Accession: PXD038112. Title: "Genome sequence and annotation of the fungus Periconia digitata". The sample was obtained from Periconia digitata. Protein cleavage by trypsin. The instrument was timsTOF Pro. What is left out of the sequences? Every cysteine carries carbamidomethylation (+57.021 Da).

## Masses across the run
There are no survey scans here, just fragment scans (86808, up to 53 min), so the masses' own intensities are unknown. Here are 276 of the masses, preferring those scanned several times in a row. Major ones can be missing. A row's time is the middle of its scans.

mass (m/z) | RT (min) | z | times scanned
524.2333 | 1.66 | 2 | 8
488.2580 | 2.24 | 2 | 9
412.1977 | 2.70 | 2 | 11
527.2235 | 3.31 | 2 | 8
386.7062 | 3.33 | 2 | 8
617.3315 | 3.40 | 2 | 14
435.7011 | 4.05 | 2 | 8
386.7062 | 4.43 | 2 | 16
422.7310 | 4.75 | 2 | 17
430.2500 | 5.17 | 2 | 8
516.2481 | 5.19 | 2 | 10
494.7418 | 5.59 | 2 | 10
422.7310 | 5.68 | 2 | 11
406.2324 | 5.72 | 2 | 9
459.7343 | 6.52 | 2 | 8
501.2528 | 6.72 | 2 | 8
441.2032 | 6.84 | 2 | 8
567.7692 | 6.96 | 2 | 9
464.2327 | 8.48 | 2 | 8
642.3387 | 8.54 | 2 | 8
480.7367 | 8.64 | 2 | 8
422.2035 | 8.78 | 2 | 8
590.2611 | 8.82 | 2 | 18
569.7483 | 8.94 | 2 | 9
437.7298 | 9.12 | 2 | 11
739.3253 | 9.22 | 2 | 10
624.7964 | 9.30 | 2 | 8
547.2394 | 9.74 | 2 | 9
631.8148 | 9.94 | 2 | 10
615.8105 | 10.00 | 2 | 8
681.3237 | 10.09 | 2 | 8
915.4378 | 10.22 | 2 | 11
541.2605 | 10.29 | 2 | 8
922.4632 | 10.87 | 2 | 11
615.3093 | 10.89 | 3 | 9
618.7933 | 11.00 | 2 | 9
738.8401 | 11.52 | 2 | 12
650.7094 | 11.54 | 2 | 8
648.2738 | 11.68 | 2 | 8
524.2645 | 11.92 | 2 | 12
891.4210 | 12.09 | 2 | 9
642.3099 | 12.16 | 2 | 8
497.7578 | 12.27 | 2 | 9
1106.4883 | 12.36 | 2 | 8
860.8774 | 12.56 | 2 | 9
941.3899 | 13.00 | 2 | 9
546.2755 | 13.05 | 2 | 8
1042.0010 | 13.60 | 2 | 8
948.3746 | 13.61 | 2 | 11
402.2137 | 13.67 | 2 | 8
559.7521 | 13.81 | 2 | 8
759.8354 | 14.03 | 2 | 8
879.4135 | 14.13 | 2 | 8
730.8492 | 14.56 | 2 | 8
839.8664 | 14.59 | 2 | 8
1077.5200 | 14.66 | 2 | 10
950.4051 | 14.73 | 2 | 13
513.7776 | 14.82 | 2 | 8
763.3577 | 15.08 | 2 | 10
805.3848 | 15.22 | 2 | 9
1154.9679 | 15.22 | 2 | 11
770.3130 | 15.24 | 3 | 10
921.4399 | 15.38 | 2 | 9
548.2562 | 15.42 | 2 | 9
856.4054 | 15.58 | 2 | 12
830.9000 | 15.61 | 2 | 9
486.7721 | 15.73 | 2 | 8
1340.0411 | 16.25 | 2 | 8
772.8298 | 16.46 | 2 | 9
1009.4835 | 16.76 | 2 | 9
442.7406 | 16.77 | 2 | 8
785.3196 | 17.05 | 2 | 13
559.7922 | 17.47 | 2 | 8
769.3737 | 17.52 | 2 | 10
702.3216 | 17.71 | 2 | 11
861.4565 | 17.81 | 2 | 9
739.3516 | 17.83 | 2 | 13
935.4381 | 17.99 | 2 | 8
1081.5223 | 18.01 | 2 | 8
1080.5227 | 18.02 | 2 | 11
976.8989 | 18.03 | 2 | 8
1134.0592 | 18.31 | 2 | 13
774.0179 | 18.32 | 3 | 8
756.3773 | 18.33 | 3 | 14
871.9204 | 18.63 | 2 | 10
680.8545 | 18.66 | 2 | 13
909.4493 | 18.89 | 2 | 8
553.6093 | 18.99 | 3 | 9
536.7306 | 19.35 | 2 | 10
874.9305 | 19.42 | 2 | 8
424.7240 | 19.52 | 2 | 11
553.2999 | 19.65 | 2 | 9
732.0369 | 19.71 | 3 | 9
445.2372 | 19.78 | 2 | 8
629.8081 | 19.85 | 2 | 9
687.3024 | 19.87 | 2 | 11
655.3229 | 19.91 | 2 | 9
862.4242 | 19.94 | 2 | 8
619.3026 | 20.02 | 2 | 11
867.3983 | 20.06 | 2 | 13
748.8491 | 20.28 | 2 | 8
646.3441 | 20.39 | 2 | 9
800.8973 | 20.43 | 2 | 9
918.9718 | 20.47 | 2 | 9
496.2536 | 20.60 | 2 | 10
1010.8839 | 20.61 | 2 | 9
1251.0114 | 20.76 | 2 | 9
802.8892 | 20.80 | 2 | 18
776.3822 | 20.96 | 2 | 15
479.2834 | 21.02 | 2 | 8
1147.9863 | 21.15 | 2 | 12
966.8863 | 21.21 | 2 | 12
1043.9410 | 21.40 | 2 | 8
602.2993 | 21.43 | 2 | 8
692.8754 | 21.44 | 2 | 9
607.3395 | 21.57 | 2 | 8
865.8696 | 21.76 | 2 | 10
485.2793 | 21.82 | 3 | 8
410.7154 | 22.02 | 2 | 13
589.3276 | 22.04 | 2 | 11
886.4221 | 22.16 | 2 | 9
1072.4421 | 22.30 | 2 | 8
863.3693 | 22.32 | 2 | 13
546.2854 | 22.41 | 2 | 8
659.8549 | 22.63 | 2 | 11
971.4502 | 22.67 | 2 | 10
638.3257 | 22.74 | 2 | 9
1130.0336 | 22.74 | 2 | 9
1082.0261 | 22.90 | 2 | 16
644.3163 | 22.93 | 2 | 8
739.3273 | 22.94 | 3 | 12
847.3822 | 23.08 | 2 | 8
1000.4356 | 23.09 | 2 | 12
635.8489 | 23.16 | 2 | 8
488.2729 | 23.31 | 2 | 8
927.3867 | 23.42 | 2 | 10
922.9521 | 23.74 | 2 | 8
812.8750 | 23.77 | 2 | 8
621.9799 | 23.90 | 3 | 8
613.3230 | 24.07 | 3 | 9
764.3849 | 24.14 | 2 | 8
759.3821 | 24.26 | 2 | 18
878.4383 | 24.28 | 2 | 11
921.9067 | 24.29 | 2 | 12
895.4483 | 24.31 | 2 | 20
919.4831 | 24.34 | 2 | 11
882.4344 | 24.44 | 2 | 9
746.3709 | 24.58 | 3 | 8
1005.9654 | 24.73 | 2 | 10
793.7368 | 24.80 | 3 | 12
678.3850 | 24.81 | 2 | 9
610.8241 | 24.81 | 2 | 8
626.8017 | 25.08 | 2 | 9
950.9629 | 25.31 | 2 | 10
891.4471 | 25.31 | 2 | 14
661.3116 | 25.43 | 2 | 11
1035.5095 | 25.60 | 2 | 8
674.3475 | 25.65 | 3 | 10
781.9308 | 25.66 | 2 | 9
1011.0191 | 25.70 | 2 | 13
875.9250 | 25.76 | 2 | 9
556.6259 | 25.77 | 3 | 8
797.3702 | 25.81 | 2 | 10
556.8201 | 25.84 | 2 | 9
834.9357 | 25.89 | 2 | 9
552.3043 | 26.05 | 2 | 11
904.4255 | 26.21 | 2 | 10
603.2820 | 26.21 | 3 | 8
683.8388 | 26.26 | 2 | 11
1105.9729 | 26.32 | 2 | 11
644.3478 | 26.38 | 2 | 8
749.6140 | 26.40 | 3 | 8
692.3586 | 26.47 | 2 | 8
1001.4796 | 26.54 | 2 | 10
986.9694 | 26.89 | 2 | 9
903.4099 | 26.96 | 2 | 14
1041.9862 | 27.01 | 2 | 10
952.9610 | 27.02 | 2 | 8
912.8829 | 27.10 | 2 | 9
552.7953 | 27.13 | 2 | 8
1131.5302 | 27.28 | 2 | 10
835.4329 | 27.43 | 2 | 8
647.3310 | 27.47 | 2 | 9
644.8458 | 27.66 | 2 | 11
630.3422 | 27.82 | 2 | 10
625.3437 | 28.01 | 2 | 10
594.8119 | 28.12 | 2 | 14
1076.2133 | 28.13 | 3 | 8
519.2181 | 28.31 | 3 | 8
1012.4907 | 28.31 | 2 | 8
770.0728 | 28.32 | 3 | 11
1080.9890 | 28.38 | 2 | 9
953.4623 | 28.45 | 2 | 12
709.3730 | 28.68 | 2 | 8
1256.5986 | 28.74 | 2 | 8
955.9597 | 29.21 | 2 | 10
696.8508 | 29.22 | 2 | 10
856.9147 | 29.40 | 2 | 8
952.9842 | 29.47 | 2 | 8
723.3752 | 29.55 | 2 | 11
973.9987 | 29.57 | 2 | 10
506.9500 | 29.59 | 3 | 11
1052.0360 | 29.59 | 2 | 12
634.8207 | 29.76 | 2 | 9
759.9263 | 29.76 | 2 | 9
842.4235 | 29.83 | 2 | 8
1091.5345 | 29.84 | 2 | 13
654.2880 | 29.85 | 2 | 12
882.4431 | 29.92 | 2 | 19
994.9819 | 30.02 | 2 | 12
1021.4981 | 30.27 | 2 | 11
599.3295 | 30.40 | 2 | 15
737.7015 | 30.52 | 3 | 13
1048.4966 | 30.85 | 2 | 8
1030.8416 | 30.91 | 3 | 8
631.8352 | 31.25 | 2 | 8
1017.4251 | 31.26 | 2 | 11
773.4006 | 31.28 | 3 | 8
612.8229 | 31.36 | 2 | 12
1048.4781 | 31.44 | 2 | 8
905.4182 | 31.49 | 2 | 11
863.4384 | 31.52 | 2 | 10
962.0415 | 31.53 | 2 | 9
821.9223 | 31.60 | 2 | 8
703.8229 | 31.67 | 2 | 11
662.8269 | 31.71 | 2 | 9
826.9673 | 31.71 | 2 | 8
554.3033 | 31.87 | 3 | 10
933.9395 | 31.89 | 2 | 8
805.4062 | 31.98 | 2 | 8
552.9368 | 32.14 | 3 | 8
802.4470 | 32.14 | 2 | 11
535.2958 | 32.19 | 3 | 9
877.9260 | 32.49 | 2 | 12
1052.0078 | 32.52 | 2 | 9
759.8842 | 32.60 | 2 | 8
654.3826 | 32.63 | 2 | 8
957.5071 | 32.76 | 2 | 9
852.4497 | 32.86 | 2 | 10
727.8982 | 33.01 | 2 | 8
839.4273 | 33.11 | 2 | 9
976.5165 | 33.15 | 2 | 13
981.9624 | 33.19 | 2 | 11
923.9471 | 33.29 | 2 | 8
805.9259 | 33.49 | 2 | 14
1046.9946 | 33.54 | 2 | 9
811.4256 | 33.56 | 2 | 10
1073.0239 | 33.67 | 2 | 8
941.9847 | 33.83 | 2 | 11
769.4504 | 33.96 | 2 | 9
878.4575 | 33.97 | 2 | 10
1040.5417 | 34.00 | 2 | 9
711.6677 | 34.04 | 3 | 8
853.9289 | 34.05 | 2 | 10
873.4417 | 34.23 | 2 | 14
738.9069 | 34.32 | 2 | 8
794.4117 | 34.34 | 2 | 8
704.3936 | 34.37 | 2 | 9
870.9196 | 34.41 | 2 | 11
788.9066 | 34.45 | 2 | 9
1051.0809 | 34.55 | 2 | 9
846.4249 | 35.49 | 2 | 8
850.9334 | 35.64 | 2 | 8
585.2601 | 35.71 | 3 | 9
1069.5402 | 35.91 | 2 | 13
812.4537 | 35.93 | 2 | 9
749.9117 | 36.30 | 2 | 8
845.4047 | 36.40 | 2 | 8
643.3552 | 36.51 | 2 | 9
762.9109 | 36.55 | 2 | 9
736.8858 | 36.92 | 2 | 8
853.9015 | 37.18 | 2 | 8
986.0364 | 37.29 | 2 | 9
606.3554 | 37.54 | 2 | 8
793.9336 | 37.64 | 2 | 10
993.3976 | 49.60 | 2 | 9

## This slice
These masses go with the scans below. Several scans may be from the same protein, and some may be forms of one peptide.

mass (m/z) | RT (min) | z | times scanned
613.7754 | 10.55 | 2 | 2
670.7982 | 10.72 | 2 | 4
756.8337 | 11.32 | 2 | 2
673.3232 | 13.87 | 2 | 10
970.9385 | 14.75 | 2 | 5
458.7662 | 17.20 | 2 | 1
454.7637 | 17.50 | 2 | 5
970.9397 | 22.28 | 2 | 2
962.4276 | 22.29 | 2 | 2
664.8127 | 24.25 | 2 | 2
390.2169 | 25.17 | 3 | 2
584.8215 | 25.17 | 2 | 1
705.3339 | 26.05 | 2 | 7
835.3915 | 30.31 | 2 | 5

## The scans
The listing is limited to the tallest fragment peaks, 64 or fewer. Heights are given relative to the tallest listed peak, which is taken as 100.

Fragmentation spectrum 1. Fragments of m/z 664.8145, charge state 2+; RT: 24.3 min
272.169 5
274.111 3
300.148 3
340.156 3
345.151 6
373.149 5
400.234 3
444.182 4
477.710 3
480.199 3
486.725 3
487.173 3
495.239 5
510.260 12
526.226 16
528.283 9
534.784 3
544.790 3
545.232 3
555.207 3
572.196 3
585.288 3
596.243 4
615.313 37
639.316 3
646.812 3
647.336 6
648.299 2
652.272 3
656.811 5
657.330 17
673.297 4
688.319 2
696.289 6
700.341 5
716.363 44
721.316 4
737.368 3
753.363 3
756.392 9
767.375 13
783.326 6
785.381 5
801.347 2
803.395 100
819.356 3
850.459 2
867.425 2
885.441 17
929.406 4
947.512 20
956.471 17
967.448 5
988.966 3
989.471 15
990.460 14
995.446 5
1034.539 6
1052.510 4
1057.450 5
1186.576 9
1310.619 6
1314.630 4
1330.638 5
Best match: [Gln->pyro-Glu]-QEVWSTSQQPR
Estimated confidence: very high, 99%
Alternative assignments: none in contention
Protein: Zinc finger CHCC-type domain-containing protein (PDIGIT_LOCUS2939, A0A9W4U601)
Annotation: y2 at 272.169 | y8-NH3 2+ at 486.725 | y8 2+ at 495.239 | b4 at 526.226 | y4 at 528.283 | y5 at 615.313 | b6-H2O at 696.289 | y6 at 716.363 | b7-H2O at 783.326 | y7-H2O at 785.381 | y7 at 803.395 | b8 at 929.406 | y8 at 989.471 | b9 at 1057.450

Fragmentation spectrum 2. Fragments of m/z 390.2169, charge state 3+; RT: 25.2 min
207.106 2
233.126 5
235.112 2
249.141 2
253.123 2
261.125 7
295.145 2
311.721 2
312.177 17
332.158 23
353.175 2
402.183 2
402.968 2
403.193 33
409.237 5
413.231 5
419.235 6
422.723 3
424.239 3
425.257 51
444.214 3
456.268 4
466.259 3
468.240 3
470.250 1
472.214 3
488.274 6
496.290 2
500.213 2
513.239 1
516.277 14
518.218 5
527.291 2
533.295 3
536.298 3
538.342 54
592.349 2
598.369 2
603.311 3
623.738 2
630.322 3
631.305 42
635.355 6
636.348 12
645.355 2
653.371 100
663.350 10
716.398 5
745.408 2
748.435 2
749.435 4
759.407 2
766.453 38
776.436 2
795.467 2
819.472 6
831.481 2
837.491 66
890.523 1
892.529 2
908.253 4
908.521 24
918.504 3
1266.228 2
Best match: PYAAIDLIHR
Estimated confidence: very high, 99%
Alternative assignments: none in contention
Protein: Zinc finger CHCC-type domain-containing protein (PDIGIT_LOCUS2939, A0A9W4U601)
Annotation: a2 at 233.126 | b2 at 261.125 | y2-NH3 at 295.145 | y2 at 312.177 | b3 at 332.158 | b4 at 403.193 | y3 at 425.257 | b5 at 516.277 | y9-H2O 2+ at 527.291 | y9 2+ at 536.298 | y4 at 538.342 | a6 at 603.311 | b6 at 631.305 | y5-H2O at 635.355 | y5-NH3 at 636.348 | y5 at 653.371 | y6-H2O at 748.435 | y6-NH3 at 749.435 | y6 at 766.453 | y7-H2O at 819.472 | y7 at 837.491 | y8-H2O at 890.523 | y8 at 908.521

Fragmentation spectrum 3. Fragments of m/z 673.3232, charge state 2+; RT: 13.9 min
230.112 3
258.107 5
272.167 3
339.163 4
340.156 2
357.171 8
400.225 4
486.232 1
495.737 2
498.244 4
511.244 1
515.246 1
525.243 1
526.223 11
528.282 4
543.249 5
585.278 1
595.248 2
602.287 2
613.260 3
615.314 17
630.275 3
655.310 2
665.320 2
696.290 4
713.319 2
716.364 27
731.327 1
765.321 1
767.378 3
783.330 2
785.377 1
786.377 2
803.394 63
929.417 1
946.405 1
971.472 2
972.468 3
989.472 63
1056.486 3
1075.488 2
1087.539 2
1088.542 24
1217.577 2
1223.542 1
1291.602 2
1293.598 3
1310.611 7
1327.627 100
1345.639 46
Against scan 1, the neutral mass is about 17.02 Da heavier. Recurring here: that scan's y2, y4, y5, y6, y7 and y8. Shifted by that mass: that scan's b4 to 543.249, b8 to 946.405.
Best match: QEVWSTSQQPR
Estimated confidence: very high, 99%
Alternative assignments: none in contention
Protein: Zinc finger CHCC-type domain-containing protein (PDIGIT_LOCUS2939, A0A9W4U601)
Annotation: a2 at 230.112 | b2 at 258.107 | y2 at 272.167 | b3-H2O at 339.163 | b3 at 357.171 | y3 at 400.225 | y8-H2O 2+ at 486.232 | b4-H2O at 525.243 | b4-NH3 at 526.223 | y4 at 528.282 | b4 at 543.249 | a5 at 602.287 | b5-NH3 at 613.260 | y5 at 615.314 | b5 at 630.275 | b6-H2O at 713.319 | y6 at 716.364 | b6 at 731.327 | y7-H2O at 785.377 | y7-NH3 at 786.377 | y7 at 803.394 | b8 at 946.405 | y8-H2O at 971.472 | y8-H2O isotope at 972.468 | y8 at 989.472 | y9 at 1088.542 | y10 at 1217.577 | p at 1345.639

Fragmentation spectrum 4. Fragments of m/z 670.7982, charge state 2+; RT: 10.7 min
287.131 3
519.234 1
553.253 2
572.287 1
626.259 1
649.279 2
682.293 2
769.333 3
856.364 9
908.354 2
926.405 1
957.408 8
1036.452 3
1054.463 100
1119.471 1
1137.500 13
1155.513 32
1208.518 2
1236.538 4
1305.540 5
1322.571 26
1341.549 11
Best match: NATPTSSEGSFDK
Estimated confidence: very high, 99%
Alternative assignments: none in contention
Protein: Zinc finger CHCC-type domain-containing protein (PDIGIT_LOCUS2939, A0A9W4U601)
Annotation: b3 at 287.131 | y5 at 553.253 | y6 at 682.293 | y7 at 769.333 | y8 at 856.364 | y9 at 957.408 | y10-H2O at 1036.452 | y10 at 1054.463 | y11-H2O at 1137.500 | y11 at 1155.513 | y12-H2O at 1208.518

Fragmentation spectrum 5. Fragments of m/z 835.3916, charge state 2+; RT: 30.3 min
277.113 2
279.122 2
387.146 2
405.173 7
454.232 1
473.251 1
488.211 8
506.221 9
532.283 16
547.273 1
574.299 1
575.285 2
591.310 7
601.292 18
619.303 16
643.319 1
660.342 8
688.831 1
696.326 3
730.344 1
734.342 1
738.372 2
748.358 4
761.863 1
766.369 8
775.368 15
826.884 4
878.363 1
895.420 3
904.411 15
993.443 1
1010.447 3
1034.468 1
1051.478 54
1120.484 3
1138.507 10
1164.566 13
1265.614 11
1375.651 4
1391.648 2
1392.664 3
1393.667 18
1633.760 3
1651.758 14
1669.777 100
Best match: FEQTIFEDQPRPY
Estimated confidence: very high, 99%
Alternative assignments: none in contention
Protein: Zinc finger CHCC-type domain-containing protein (PDIGIT_LOCUS2939, A0A9W4U601)
Annotation: b2 at 277.113 | b3 at 405.173 | b4-H2O at 488.211 | b4 at 506.221 | y4 at 532.283 | a5 at 591.310 | b5-H2O at 601.292 | b5 at 619.303 | y5-NH3 at 643.319 | y5 at 660.342 | y11-NH3 2+ at 688.831 | b11 2+ at 696.326 | a6 at 738.372 | b6-H2O at 748.358 | y12 2+ at 761.863 | b6 at 766.369 | y6 at 775.368 | p-NH3 2+ at 826.884 | b7 at 895.420 | y7 at 904.411 | b8 at 1010.447 | y8-NH3 at 1034.468 | y8 at 1051.478 | b9-H2O at 1120.484 | b9 at 1138.507 | y9 at 1164.566 | y10 at 1265.614 | y11-H2O at 1375.651 | b11 at 1391.648 | y11 at 1393.667 | p at 1669.777

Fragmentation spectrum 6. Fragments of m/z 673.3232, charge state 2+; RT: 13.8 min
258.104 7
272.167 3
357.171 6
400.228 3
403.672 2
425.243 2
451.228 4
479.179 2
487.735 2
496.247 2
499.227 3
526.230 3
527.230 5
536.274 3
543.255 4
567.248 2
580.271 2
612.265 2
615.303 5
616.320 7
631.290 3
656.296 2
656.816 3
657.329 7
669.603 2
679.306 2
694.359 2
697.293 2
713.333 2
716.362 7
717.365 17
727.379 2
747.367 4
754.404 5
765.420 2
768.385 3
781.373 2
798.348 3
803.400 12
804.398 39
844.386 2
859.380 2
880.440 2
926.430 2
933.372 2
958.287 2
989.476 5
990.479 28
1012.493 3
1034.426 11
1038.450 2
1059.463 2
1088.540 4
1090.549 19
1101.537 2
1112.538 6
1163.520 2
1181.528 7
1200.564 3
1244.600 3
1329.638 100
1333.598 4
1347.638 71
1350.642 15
The same precursor as scan 3 and at about the same time. The peaks in common include that scan's b3, b4, y2, y3, y6, y7, y8 and y9.
Best match: QEVWSTSQQPR
Estimated confidence: high, 90%
Alternative assignments: none in contention
Protein: Zinc finger CHCC-type domain-containing protein (PDIGIT_LOCUS2939, A0A9W4U601)
Annotation: b2 at 258.104 | y2 at 272.167 | b3 at 357.171 | y3 at 400.228 | b4-NH3 at 526.230 | y9-NH3 2+ at 536.274 | b4 at 543.255 | b5-H2O at 612.265 | b6-H2O at 713.333 | y6 at 716.362 | y7 at 803.400 | y8 at 989.476 | y9 at 1088.540 | y10-NH3 at 1200.564

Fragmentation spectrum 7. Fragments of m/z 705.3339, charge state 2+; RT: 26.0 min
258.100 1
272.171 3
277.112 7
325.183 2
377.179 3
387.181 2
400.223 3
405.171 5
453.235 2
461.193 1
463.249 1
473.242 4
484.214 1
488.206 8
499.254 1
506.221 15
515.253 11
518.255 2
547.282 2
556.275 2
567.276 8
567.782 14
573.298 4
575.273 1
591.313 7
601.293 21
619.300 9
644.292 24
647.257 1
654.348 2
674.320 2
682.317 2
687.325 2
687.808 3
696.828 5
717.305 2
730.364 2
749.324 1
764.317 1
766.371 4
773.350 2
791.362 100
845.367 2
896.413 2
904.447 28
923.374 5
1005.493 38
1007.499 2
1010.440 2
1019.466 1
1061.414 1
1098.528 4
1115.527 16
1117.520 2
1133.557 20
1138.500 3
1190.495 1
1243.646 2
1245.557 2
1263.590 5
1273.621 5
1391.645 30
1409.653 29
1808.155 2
Relative to scan 5, this peptide measures about 260.12 Da lighter. Shared peaks include scan 5's b2, b3, b4, b5, b6, b8 and b9. Shifted by that mass: scan 5's y4 to 272.171 (y2 here), y5 to 400.223 (y3 here), y6 to 515.253 (y4 here), y7 to 644.292 (y5 here), y8 to 791.362 (y6 here).
Best match: FEQTIFEDQPR
Estimated confidence: very high, 99%
Alternative assignments: none in contention
Protein: Zinc finger CHCC-type domain-containing protein (PDIGIT_LOCUS2939, A0A9W4U601)
Annotation: y2 at 272.171 | b2 at 277.112 | a3 at 377.179 | y6-H2O 2+ at 387.181 | y3 at 400.223 | b3 at 405.171 | b4-H2O at 488.206 | b4 at 506.221 | y4 at 515.253 | y9 2+ at 567.276 | a5 at 591.313 | b5-H2O at 601.293 | b5 at 619.300 | y5 at 644.292 | p-NH3 2+ at 696.828 | b6 at 766.371 | y6-H2O at 773.350 | y6 at 791.362 | y7 at 904.447 | y8 at 1005.493 | b8 at 1010.440 | y9-H2O at 1115.527 | y9 at 1133.557 | b9 at 1138.500 | y10-NH3 at 1245.557 | p at 1409.653

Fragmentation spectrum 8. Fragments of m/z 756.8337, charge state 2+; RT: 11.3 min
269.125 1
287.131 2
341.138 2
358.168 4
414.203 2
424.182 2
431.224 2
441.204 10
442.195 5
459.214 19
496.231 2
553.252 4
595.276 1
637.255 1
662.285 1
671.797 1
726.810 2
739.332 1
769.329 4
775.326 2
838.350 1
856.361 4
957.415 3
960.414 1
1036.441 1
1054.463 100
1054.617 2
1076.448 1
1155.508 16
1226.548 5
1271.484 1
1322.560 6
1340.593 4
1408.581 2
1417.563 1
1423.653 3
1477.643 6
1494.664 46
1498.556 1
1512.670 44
Compared with scan 4, the neutral mass is about 172.07 Da heavier. Recurring here: that scan's y5, y7, y8, y9, y10 and y11. Moved by the same mass: scan 4's b3 to 459.214 (b5 here).
Best match: ATNATPTSSEGSFDK
Estimated confidence: very high, 99%
Alternative assignments: none in contention
Protein: Zinc finger CHCC-type domain-containing protein (PDIGIT_LOCUS2939, A0A9W4U601)
Annotation: b3-H2O at 269.125 | b3 at 287.131 | b4-NH3 at 341.138 | b4 at 358.168 | a5 at 431.224 | b5-H2O at 441.204 | b5-NH3 at 442.195 | b5 at 459.214 | y4 at 496.231 | y5 at 553.252 | y13-NH3 2+ at 662.285 | y7 at 769.329 | y8-H2O at 838.350 | y8 at 856.361 | y9 at 957.415 | b10 at 960.414 | y10-H2O at 1036.441 | y10 at 1054.463 | y11 at 1155.508 | y12 at 1226.548 | y13-H2O at 1322.560 | y13 at 1340.593 | y14-H2O at 1423.653 | p at 1512.670

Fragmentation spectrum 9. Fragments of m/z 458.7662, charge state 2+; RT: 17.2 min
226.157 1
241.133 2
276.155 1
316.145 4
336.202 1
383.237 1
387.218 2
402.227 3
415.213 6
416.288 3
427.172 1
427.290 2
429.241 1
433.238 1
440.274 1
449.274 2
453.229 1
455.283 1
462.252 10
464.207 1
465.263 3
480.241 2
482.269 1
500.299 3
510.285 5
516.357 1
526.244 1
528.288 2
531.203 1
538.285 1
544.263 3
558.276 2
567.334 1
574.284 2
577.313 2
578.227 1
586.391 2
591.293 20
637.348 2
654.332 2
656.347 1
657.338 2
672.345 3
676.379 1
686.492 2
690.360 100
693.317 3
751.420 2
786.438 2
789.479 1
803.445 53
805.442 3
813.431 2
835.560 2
Best match: ILVESVEK
Estimated confidence: very high, 99%
Alternative assignments: none in contention
Protein: Zinc finger CHCC-type domain-containing protein (PDIGIT_LOCUS2939, A0A9W4U601)
Annotation: y2 at 276.155 | y7 2+ at 402.227 | internal-VESV at 415.213 | a4 at 427.290 | b4 at 455.283 | y4 at 462.252 | y5 at 591.293 | y6-H2O at 672.345 | y6 at 690.360 | y7 at 803.445

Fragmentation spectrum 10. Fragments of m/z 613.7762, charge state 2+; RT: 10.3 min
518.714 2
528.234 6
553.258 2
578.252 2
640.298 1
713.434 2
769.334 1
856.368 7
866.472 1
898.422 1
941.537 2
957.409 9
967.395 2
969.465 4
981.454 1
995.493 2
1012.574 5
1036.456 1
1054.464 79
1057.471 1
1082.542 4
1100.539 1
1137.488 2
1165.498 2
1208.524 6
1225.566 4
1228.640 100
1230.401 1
Against scan 4, the neutral mass is about 114.04 Da lighter. The peaks in common include that scan's y5, y7, y8, y9 and y10.
Best match: ATPTSSEGSFDK
Estimated confidence: very high, 99%
Alternative assignments: none in contention
Protein: Zinc finger CHCC-type domain-containing protein (PDIGIT_LOCUS2939, A0A9W4U601)
Annotation: y5 at 553.258 | y11 2+ at 578.252 | y7 at 769.334 | y8 at 856.368 | y9 at 957.409 | y10-H2O at 1036.456 | y10 at 1054.464 | y11-H2O at 1137.488

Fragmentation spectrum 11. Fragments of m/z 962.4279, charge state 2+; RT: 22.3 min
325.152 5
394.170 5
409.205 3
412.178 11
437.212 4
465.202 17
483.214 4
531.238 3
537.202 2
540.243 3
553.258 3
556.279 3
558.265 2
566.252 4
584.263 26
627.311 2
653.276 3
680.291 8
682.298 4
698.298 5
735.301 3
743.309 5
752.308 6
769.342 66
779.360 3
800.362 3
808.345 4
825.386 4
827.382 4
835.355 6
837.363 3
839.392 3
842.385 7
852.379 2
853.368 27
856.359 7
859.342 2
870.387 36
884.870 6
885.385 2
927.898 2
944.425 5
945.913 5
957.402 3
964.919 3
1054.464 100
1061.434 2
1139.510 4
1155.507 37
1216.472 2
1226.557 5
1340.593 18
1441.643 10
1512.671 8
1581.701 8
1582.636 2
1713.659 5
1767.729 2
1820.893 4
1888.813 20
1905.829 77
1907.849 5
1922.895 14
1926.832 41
Against scan 8, the neutral mass is about 411.19 Da heavier. Recurring here: that scan's y5, y8, y9, y10, y12 and y13. Shifted by that mass: scan 8's b4 to 769.342 (b8 here), b5 to 870.387 (b9 here).
Best match: [Gln->pyro-Glu]-QNVSATNATPTSSEGSFDK
Estimated confidence: very high, 99%
Alternative assignments: none in contention
Protein: Zinc finger CHCC-type domain-containing protein (PDIGIT_LOCUS2939, A0A9W4U601)
Annotation: b3 at 325.152 | b4-H2O at 394.170 | y3 at 409.205 | b4 at 412.178 | b5-H2O at 465.202 | b5 at 483.214 | y5 at 553.258 | b6-H2O at 566.252 | b6 at 584.263 | b7-H2O at 680.291 | y6 at 682.298 | b7 at 698.298 | b8-NH3 at 752.308 | b8 at 769.342 | y16 2+ at 800.362 | b9-H2O at 852.379 | b9-NH3 at 853.368 | y8 at 856.359 | b9 at 870.387 | y9 at 957.402 | y10 at 1054.464 | b12 at 1155.507 | y12 at 1226.557 | y13 at 1340.593 | y14 at 1441.643 | y15 at 1512.671 | y16-H2O at 1581.701

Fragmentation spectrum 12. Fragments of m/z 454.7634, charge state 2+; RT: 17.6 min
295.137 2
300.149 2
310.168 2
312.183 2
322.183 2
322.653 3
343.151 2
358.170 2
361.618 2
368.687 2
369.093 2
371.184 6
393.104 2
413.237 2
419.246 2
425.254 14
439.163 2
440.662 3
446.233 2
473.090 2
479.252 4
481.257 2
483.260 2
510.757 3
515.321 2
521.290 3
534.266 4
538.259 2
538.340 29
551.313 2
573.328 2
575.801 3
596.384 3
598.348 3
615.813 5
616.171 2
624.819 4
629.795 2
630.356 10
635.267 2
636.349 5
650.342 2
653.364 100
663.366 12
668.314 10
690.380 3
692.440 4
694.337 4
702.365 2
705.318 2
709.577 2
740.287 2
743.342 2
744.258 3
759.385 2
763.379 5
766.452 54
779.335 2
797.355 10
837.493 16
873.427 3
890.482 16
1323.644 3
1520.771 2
Against scan 2, this peptide measures about 260.12 Da lighter. Recurring here: that scan's y2, y3, y4, y5, y6 and y7. Shifted by that mass: scan 2's b6 to 371.184 (b4 here).
Best match: AAIDLIHR
Estimated confidence: very high, 99%
Alternative assignments: none in contention
Protein: Zinc finger CHCC-type domain-containing protein (PDIGIT_LOCUS2939, A0A9W4U601)
Annotation: y2 at 312.183 | b4 at 371.184 | internal-AIDL at 413.237 | y7 2+ at 419.246 | y3 at 425.254 | y4 at 538.340 | y5-NH3 at 636.349 | y5 at 653.364 | y6 at 766.452 | y7 at 837.493

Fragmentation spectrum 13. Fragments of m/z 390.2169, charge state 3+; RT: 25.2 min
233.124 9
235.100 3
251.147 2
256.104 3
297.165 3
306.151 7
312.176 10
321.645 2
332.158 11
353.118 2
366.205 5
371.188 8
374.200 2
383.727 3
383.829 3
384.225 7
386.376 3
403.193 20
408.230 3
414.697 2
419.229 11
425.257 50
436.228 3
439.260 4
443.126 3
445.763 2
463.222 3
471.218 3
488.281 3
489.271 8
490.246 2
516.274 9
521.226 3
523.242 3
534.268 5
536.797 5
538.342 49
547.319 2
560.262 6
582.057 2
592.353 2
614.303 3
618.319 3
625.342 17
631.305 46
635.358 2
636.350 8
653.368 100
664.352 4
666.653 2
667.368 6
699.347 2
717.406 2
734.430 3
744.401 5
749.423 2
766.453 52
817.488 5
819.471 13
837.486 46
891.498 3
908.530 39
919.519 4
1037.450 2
The same precursor as scan 2 and at about the same time. Recurring here: scan 2's b6, y2, y3, y4, y5, y6, y7 and y8.
Best match: PYAAIDLIHR
Estimated confidence: very high, 99%
Alternative assignments: none in contention
Protein: Zinc finger CHCC-type domain-containing protein (PDIGIT_LOCUS2939, A0A9W4U601)
Annotation: a2 at 233.124 | internal-IH at 251.147 | y2 at 312.176 | b3 at 332.158 | internal-AAID at 371.188 | y6 2+ at 383.727 | b4 at 403.193 | y3-NH3 at 408.230 | internal-YAAI at 419.229 | y3 at 425.257 | y8-H2O 2+ at 445.763 | a5 at 488.281 | b5 at 516.274 | y4 at 538.342 | b6 at 631.305 | y5-H2O at 635.358 | y5-NH3 at 636.350 | y5 at 653.368 | y6-NH3 at 749.423 | y6 at 766.453 | y7-H2O at 819.471 | y7 at 837.486 | y8-NH3 at 891.498 | y8 at 908.530

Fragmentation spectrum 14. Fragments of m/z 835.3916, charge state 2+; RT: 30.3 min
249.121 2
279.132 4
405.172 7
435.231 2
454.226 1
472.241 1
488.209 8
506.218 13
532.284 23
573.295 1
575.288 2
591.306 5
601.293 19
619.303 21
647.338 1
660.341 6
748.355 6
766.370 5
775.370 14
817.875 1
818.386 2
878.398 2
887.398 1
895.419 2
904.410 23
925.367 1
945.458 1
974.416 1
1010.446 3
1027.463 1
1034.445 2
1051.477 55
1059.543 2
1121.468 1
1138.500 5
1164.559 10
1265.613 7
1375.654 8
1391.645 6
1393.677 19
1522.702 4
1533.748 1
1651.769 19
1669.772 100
Same precursor as scan 5 and at about the same time. The peaks in common include scan 5's y4, y5, y6, y7, y8, y9, y10 and y11.
Best match: FEQTIFEDQPRPY
Estimated confidence: very high, 99%
Alternative assignments: none in contention
Protein: Zinc finger CHCC-type domain-containing protein (PDIGIT_LOCUS2939, A0A9W4U601)
Annotation: a2 at 249.121 | y2 at 279.132 | b3 at 405.172 | y3 at 435.231 | b4-H2O at 488.209 | b4 at 506.218 | y4 at 532.284 | a5 at 591.306 | b5-H2O at 601.293 | b5 at 619.303 | y5 at 660.341 | b6-H2O at 748.355 | b6 at 766.370 | y6 at 775.370 | b7-NH3 at 878.398 | y7-NH3 at 887.398 | b7 at 895.419 | y7 at 904.410 | b8 at 1010.446 | y8-NH3 at 1034.445 | y8 at 1051.477 | b9-NH3 at 1121.468 | b9 at 1138.500 | y9 at 1164.559 | y10 at 1265.613 | y11-H2O at 1375.654 | b11 at 1391.645 | y11 at 1393.677 | y12 at 1522.702 | p at 1669.772

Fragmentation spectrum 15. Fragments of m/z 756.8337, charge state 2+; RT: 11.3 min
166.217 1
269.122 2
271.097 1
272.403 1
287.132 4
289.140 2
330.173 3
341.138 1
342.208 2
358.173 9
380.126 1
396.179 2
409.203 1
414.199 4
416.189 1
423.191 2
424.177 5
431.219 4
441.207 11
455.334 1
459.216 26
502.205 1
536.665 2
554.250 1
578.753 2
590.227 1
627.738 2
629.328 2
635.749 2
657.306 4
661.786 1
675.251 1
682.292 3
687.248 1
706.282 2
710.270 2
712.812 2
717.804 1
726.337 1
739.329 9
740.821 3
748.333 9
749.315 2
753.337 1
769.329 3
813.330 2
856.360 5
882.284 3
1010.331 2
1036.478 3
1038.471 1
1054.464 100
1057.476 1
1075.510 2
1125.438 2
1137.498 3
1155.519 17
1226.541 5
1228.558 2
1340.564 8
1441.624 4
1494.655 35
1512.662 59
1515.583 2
Same precursor as scan 8 and at about the same time. The peaks in common include that scan's b4, b5, y7, y8, y10, y11, y12 and y13.
Best match: ATNATPTSSEGSFDK
Estimated confidence: very high, 99%
Alternative assignments: none in contention
Protein: Zinc finger CHCC-type domain-containing protein (PDIGIT_LOCUS2939, A0A9W4U601)
Annotation: b3-H2O at 269.122 | b3 at 287.132 | a4 at 330.173 | b4-NH3 at 341.138 | b4 at 358.173 | y3 at 409.203 | a5 at 431.219 | b5-H2O at 441.207 | b5 at 459.216 | b7 at 657.306 | y13-H2O 2+ at 661.786 | y6 at 682.292 | y14-NH3 2+ at 712.812 | b8-H2O at 726.337 | p-NH3 2+ at 748.333 | y7 at 769.329 | y8 at 856.360 | y10 at 1054.464 | y11-H2O at 1137.498 | y11 at 1155.519 | y12 at 1226.541 | y13 at 1340.564 | y14 at 1441.624 | p at 1512.662

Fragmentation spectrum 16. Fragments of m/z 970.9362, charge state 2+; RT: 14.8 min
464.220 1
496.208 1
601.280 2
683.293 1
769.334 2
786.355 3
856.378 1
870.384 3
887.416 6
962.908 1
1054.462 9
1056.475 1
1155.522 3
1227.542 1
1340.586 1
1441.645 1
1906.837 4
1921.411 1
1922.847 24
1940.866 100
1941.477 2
Relative to scan 11, this peptide measures about 17.02 Da heavier. The peaks in common include scan 11's y8, y10, y13 and y14. Moved by the same mass: that scan's b9 to 887.416.
Best match: QNVSATNATPTSSEGSFDK
Estimated confidence: high, 90%
Alternative assignments: none in contention
Protein: Zinc finger CHCC-type domain-containing protein (PDIGIT_LOCUS2939, A0A9W4U601)
Annotation: y7 at 769.334 | y8 at 856.378 | b9-NH3 at 870.384 | b9 at 887.416 | y10 at 1054.462 | y11 at 1155.522 | y13 at 1340.586 | y14 at 1441.645 | p at 1940.866

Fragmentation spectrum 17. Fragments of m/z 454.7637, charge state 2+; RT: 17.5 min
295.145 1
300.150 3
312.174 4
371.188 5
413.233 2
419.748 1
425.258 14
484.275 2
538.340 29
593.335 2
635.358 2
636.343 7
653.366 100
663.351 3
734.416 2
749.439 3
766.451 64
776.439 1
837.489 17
The same precursor as scan 12 and at about the same time. Recurring here: scan 12's b4, y2, y3, y4, y5, y6 and y7.
Best match: AAIDLIHR
Estimated confidence: very high, 99%
Alternative assignments: none in contention
Protein: Zinc finger CHCC-type domain-containing protein (PDIGIT_LOCUS2939, A0A9W4U601)
Annotation: y2-NH3 at 295.145 | internal-AID at 300.150 | y2 at 312.174 | b4 at 371.188 | internal-AIDL at 413.233 | y3 at 425.258 | b5 at 484.275 | y4 at 538.340 | y5-H2O at 635.358 | y5-NH3 at 636.343 | y5 at 653.366 | b7 at 734.416 | y6 at 766.451 | y7 at 837.489

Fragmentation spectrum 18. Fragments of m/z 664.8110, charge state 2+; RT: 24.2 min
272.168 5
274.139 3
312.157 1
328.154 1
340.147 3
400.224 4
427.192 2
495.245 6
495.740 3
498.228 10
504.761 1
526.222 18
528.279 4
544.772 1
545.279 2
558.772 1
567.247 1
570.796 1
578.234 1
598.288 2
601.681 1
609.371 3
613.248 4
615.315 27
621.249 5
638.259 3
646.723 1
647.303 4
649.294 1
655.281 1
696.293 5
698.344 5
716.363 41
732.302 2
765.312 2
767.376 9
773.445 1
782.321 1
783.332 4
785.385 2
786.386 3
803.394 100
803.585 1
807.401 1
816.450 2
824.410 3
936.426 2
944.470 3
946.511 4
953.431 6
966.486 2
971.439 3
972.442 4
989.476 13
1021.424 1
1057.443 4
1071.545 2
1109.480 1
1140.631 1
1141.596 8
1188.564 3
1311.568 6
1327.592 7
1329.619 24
Same precursor as scan 1 and at about the same time. Recurring here: scan 1's b9, y2, y4, y5, y6, y7, y8 and y8 2+.
Best match: [Gln->pyro-Glu]-QEVWSTSQQPR
Estimated confidence: very high, 99%
Alternative assignments: none in contention
Protein: Zinc finger CHCC-type domain-containing protein (PDIGIT_LOCUS2939, A0A9W4U601)
Annotation: y2 at 272.168 | a3 at 312.157 | b3 at 340.147 | y3 at 400.224 | y8 2+ at 495.245 | a4 at 498.228 | b4 at 526.222 | y4 at 528.279 | y9 2+ at 544.772 | y5-NH3 at 598.288 | b5 at 613.248 | y5 at 615.315 | b6-H2O at 696.293 | y6-H2O at 698.344 | y6 at 716.363 | b7-H2O at 783.332 | y7-H2O at 785.385 | y7 at 803.394 | y8-NH3 at 972.442 | y8 at 989.476 | b9 at 1057.443

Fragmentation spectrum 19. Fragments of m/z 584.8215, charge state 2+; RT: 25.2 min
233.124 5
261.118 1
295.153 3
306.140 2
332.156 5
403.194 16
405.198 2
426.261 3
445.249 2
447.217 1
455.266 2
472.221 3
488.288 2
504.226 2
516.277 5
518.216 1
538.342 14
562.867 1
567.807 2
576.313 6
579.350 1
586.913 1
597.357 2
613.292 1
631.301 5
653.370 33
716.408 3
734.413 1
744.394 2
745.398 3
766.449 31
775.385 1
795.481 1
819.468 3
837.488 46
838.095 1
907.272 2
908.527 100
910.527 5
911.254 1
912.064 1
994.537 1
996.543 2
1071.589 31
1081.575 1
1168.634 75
Same neutral mass as scan 2, in a different charge state and at about the same time. Recurring here: scan 2's b4, b5, b6, y4, y5, y6, y7 and y8.
Best match: PYAAIDLIHR
Estimated confidence: very high, 99%
Alternative assignments: none in contention
Protein: Zinc finger CHCC-type domain-containing protein (PDIGIT_LOCUS2939, A0A9W4U601)
Annotation: a2 at 233.124 | b2 at 261.118 | y2-NH3 at 295.153 | internal-YAA at 306.140 | b3 at 332.156 | b4 at 403.194 | b5 at 516.277 | y4 at 538.342 | p-NH3 2+ at 576.313 | b6-H2O at 613.292 | b6 at 631.301 | y5 at 653.370 | b7 at 744.394 | y6 at 766.449 | y7-H2O at 819.468 | y7 at 837.488 | y8 at 908.527 | b9 at 994.537 | y9 at 1071.589 | p at 1168.634

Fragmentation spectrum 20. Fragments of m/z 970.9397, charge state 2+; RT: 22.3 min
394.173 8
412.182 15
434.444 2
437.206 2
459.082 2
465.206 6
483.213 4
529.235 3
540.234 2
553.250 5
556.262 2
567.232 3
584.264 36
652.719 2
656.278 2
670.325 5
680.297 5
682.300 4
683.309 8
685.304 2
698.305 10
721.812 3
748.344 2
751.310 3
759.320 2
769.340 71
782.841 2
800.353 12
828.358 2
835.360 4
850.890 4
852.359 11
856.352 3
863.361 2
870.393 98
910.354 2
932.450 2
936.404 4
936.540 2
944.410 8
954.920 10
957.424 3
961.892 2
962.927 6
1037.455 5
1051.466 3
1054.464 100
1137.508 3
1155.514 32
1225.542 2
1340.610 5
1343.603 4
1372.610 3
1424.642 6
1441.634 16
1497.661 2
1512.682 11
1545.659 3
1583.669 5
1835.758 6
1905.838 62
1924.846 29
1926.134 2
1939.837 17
Same precursor as scan 16, but 8 min later. Recurring here: scan 16's y7, y10, y11, y13 and y14.
Best match: QNVSATNATPTSSEGSFDK
Estimated confidence: very high, 99%
Alternative assignments: none in contention
Protein: Zinc finger CHCC-type domain-containing protein (PDIGIT_LOCUS2939, A0A9W4U601)
Annotation: b4-NH3 at 412.182 | b5-NH3 at 483.213 | b6-NH3 at 584.264 | y6 at 682.300 | b7-NH3 at 698.305 | y15-NH3 2+ at 748.344 | y7 at 769.340 | y16 2+ at 800.353 | y8 at 856.352 | b9-NH3 at 870.393 | y9 at 957.424 | y10-NH3 at 1037.455 | y10 at 1054.464 | y11-H2O at 1137.508 | y11 at 1155.514 | y13 at 1340.610 | y14-NH3 at 1424.642 | y14 at 1441.634 | y15 at 1512.682

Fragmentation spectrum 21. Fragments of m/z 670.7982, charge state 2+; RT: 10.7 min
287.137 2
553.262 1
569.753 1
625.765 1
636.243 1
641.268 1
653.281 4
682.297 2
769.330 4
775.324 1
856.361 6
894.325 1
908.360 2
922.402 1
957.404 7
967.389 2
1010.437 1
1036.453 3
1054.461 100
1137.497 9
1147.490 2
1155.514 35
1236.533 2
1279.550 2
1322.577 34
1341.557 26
The same precursor as scan 4 and at about the same time. The peaks in common include that scan's b3, y5, y6, y7, y8, y9, y10 and y11.
Best match: NATPTSSEGSFDK
Estimated confidence: very high, 99%
Alternative assignments: none in contention
Protein: Zinc finger CHCC-type domain-containing protein (PDIGIT_LOCUS2939, A0A9W4U601)
Annotation: b3 at 287.137 | y5 at 553.262 | y11-NH3 2+ at 569.753 | y6 at 682.297 | y7 at 769.330 | y8 at 856.361 | y9 at 957.404 | y10-H2O at 1036.453 | y10 at 1054.461 | y11-H2O at 1137.497 | y11 at 1155.514

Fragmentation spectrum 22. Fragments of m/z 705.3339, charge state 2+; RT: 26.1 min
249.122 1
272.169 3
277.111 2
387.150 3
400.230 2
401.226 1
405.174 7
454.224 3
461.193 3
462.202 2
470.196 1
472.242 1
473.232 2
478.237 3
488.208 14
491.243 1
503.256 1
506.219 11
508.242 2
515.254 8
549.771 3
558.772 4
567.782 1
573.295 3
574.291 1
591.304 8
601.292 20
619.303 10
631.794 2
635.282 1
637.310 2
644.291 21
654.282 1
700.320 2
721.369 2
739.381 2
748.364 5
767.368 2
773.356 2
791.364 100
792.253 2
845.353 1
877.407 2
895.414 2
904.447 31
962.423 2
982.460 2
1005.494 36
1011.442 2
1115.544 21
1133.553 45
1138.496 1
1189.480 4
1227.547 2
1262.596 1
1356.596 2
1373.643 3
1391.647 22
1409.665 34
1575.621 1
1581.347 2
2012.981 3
Same precursor as scan 7 and at about the same time. Shared peaks include that scan's y2, y3, y4, y5, y6, y7, y8 and y9.
Best match: FEQTIFEDQPR
Estimated confidence: very high, 99%
Alternative assignments: none in contention
Protein: Zinc finger CHCC-type domain-containing protein (PDIGIT_LOCUS2939, A0A9W4U601)
Annotation: a2 at 249.122 | y2 at 272.169 | y3 at 400.230 | b3 at 405.174 | b4-H2O at 488.208 | internal-TIFE at 491.243 | y8 2+ at 503.256 | b4 at 506.219 | y4 at 515.254 | y9-NH3 2+ at 558.772 | b5-H2O at 601.292 | b5 at 619.303 | y10 2+ at 631.794 | y5 at 644.291 | b6-H2O at 748.364 | y6-H2O at 773.356 | y6 at 791.364 | b7-H2O at 877.407 | b7 at 895.414 | y7 at 904.447 | y8 at 1005.494 | y9-H2O at 1115.544 | y9 at 1133.553 | b9 at 1138.496 | y10 at 1262.596 | p at 1409.665

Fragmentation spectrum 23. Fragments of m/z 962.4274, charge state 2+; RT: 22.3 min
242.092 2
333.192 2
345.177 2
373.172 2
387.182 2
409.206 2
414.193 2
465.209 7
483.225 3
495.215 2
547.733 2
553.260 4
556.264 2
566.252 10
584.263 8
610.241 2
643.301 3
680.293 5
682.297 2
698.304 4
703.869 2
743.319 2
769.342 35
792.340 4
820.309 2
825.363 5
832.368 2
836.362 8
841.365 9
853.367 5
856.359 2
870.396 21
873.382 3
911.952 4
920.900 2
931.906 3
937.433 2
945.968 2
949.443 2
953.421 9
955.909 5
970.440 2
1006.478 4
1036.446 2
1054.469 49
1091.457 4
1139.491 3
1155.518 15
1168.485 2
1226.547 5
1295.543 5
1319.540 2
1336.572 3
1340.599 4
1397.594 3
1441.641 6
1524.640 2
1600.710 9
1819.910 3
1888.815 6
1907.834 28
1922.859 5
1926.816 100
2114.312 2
The same precursor as scan 11 and at about the same time. The peaks in common include scan 11's y3, y5, y6, y8, y10, y12, y13 and y14.
Best match: [Gln->pyro-Glu]-QNVSATNATPTSSEGSFDK
Estimated confidence: very high, 99%
Alternative assignments: none in contention
Protein: Zinc finger CHCC-type domain-containing protein (PDIGIT_LOCUS2939, A0A9W4U601)
Annotation: internal-PTSS at 373.172 | y3 at 409.206 | b5-H2O at 465.209 | b5 at 483.225 | y5 at 553.260 | b6-H2O at 566.252 | b6 at 584.263 | b7-H2O at 680.293 | y6 at 682.297 | b7 at 698.304 | b8 at 769.342 | y17-NH3 2+ at 841.365 | b9-NH3 at 853.367 | y8 at 856.359 | b9 at 870.396 | b10-H2O at 949.443 | p-H2O 2+ at 953.421 | y10-H2O at 1036.446 | y10 at 1054.469 | b12 at 1155.518 | y12 at 1226.547 | y13 at 1340.599 | y14 at 1441.641

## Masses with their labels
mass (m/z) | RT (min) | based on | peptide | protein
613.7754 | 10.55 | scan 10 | ATPTSSEGSFDK | Zinc finger CHCC-type domain-containing protein (A0A9W4U601)
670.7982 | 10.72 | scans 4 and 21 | NATPTSSEGSFDK | Zinc finger CHCC-type domain-containing protein (A0A9W4U601)
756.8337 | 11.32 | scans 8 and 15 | ATNATPTSSEGSFDK | Zinc finger CHCC-type domain-containing protein (A0A9W4U601)
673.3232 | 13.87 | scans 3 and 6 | QEVWSTSQQPR | Zinc finger CHCC-type domain-containing protein (A0A9W4U601)
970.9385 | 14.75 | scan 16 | QNVSATNATPTSSEGSFDK | Zinc finger CHCC-type domain-containing protein (A0A9W4U601)
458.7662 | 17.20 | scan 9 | ILVESVEK | Zinc finger CHCC-type domain-containing protein (A0A9W4U601)
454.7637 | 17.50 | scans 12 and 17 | AAIDLIHR | Zinc finger CHCC-type domain-containing protein (A0A9W4U601)
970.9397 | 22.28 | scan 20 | QNVSATNATPTSSEGSFDK | Zinc finger CHCC-type domain-containing protein (A0A9W4U601)
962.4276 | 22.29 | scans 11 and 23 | [Gln->pyro-Glu]-QNVSATNATPTSSEGSFDK | Zinc finger CHCC-type domain-containing protein (A0A9W4U601)
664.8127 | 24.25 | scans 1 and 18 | [Gln->pyro-Glu]-QEVWSTSQQPR | Zinc finger CHCC-type domain-containing protein (A0A9W4U601)
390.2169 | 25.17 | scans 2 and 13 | PYAAIDLIHR | Zinc finger CHCC-type domain-containing protein (A0A9W4U601)
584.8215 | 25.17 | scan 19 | PYAAIDLIHR | Zinc finger CHCC-type domain-containing protein (A0A9W4U601)
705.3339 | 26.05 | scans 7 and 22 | FEQTIFEDQPR | Zinc finger CHCC-type domain-containing protein (A0A9W4U601)
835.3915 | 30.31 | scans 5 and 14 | FEQTIFEDQPRPY | Zinc finger CHCC-type domain-containing protein (A0A9W4U601)

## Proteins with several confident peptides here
- Scans 1, 2, 3, 4, 5, 6, 7, 8, 9, 10, 11, 12, 13, 14, 15, 16, 17, 18, 19, 20, 21, 22 and 23: 10 peptides of Zinc finger CHCC-type domain-containing protein (PDIGIT_LOCUS2939, A0A9W4U601). These scans cover residues 44-70, 83-93 and 102-122 of its 208 residues.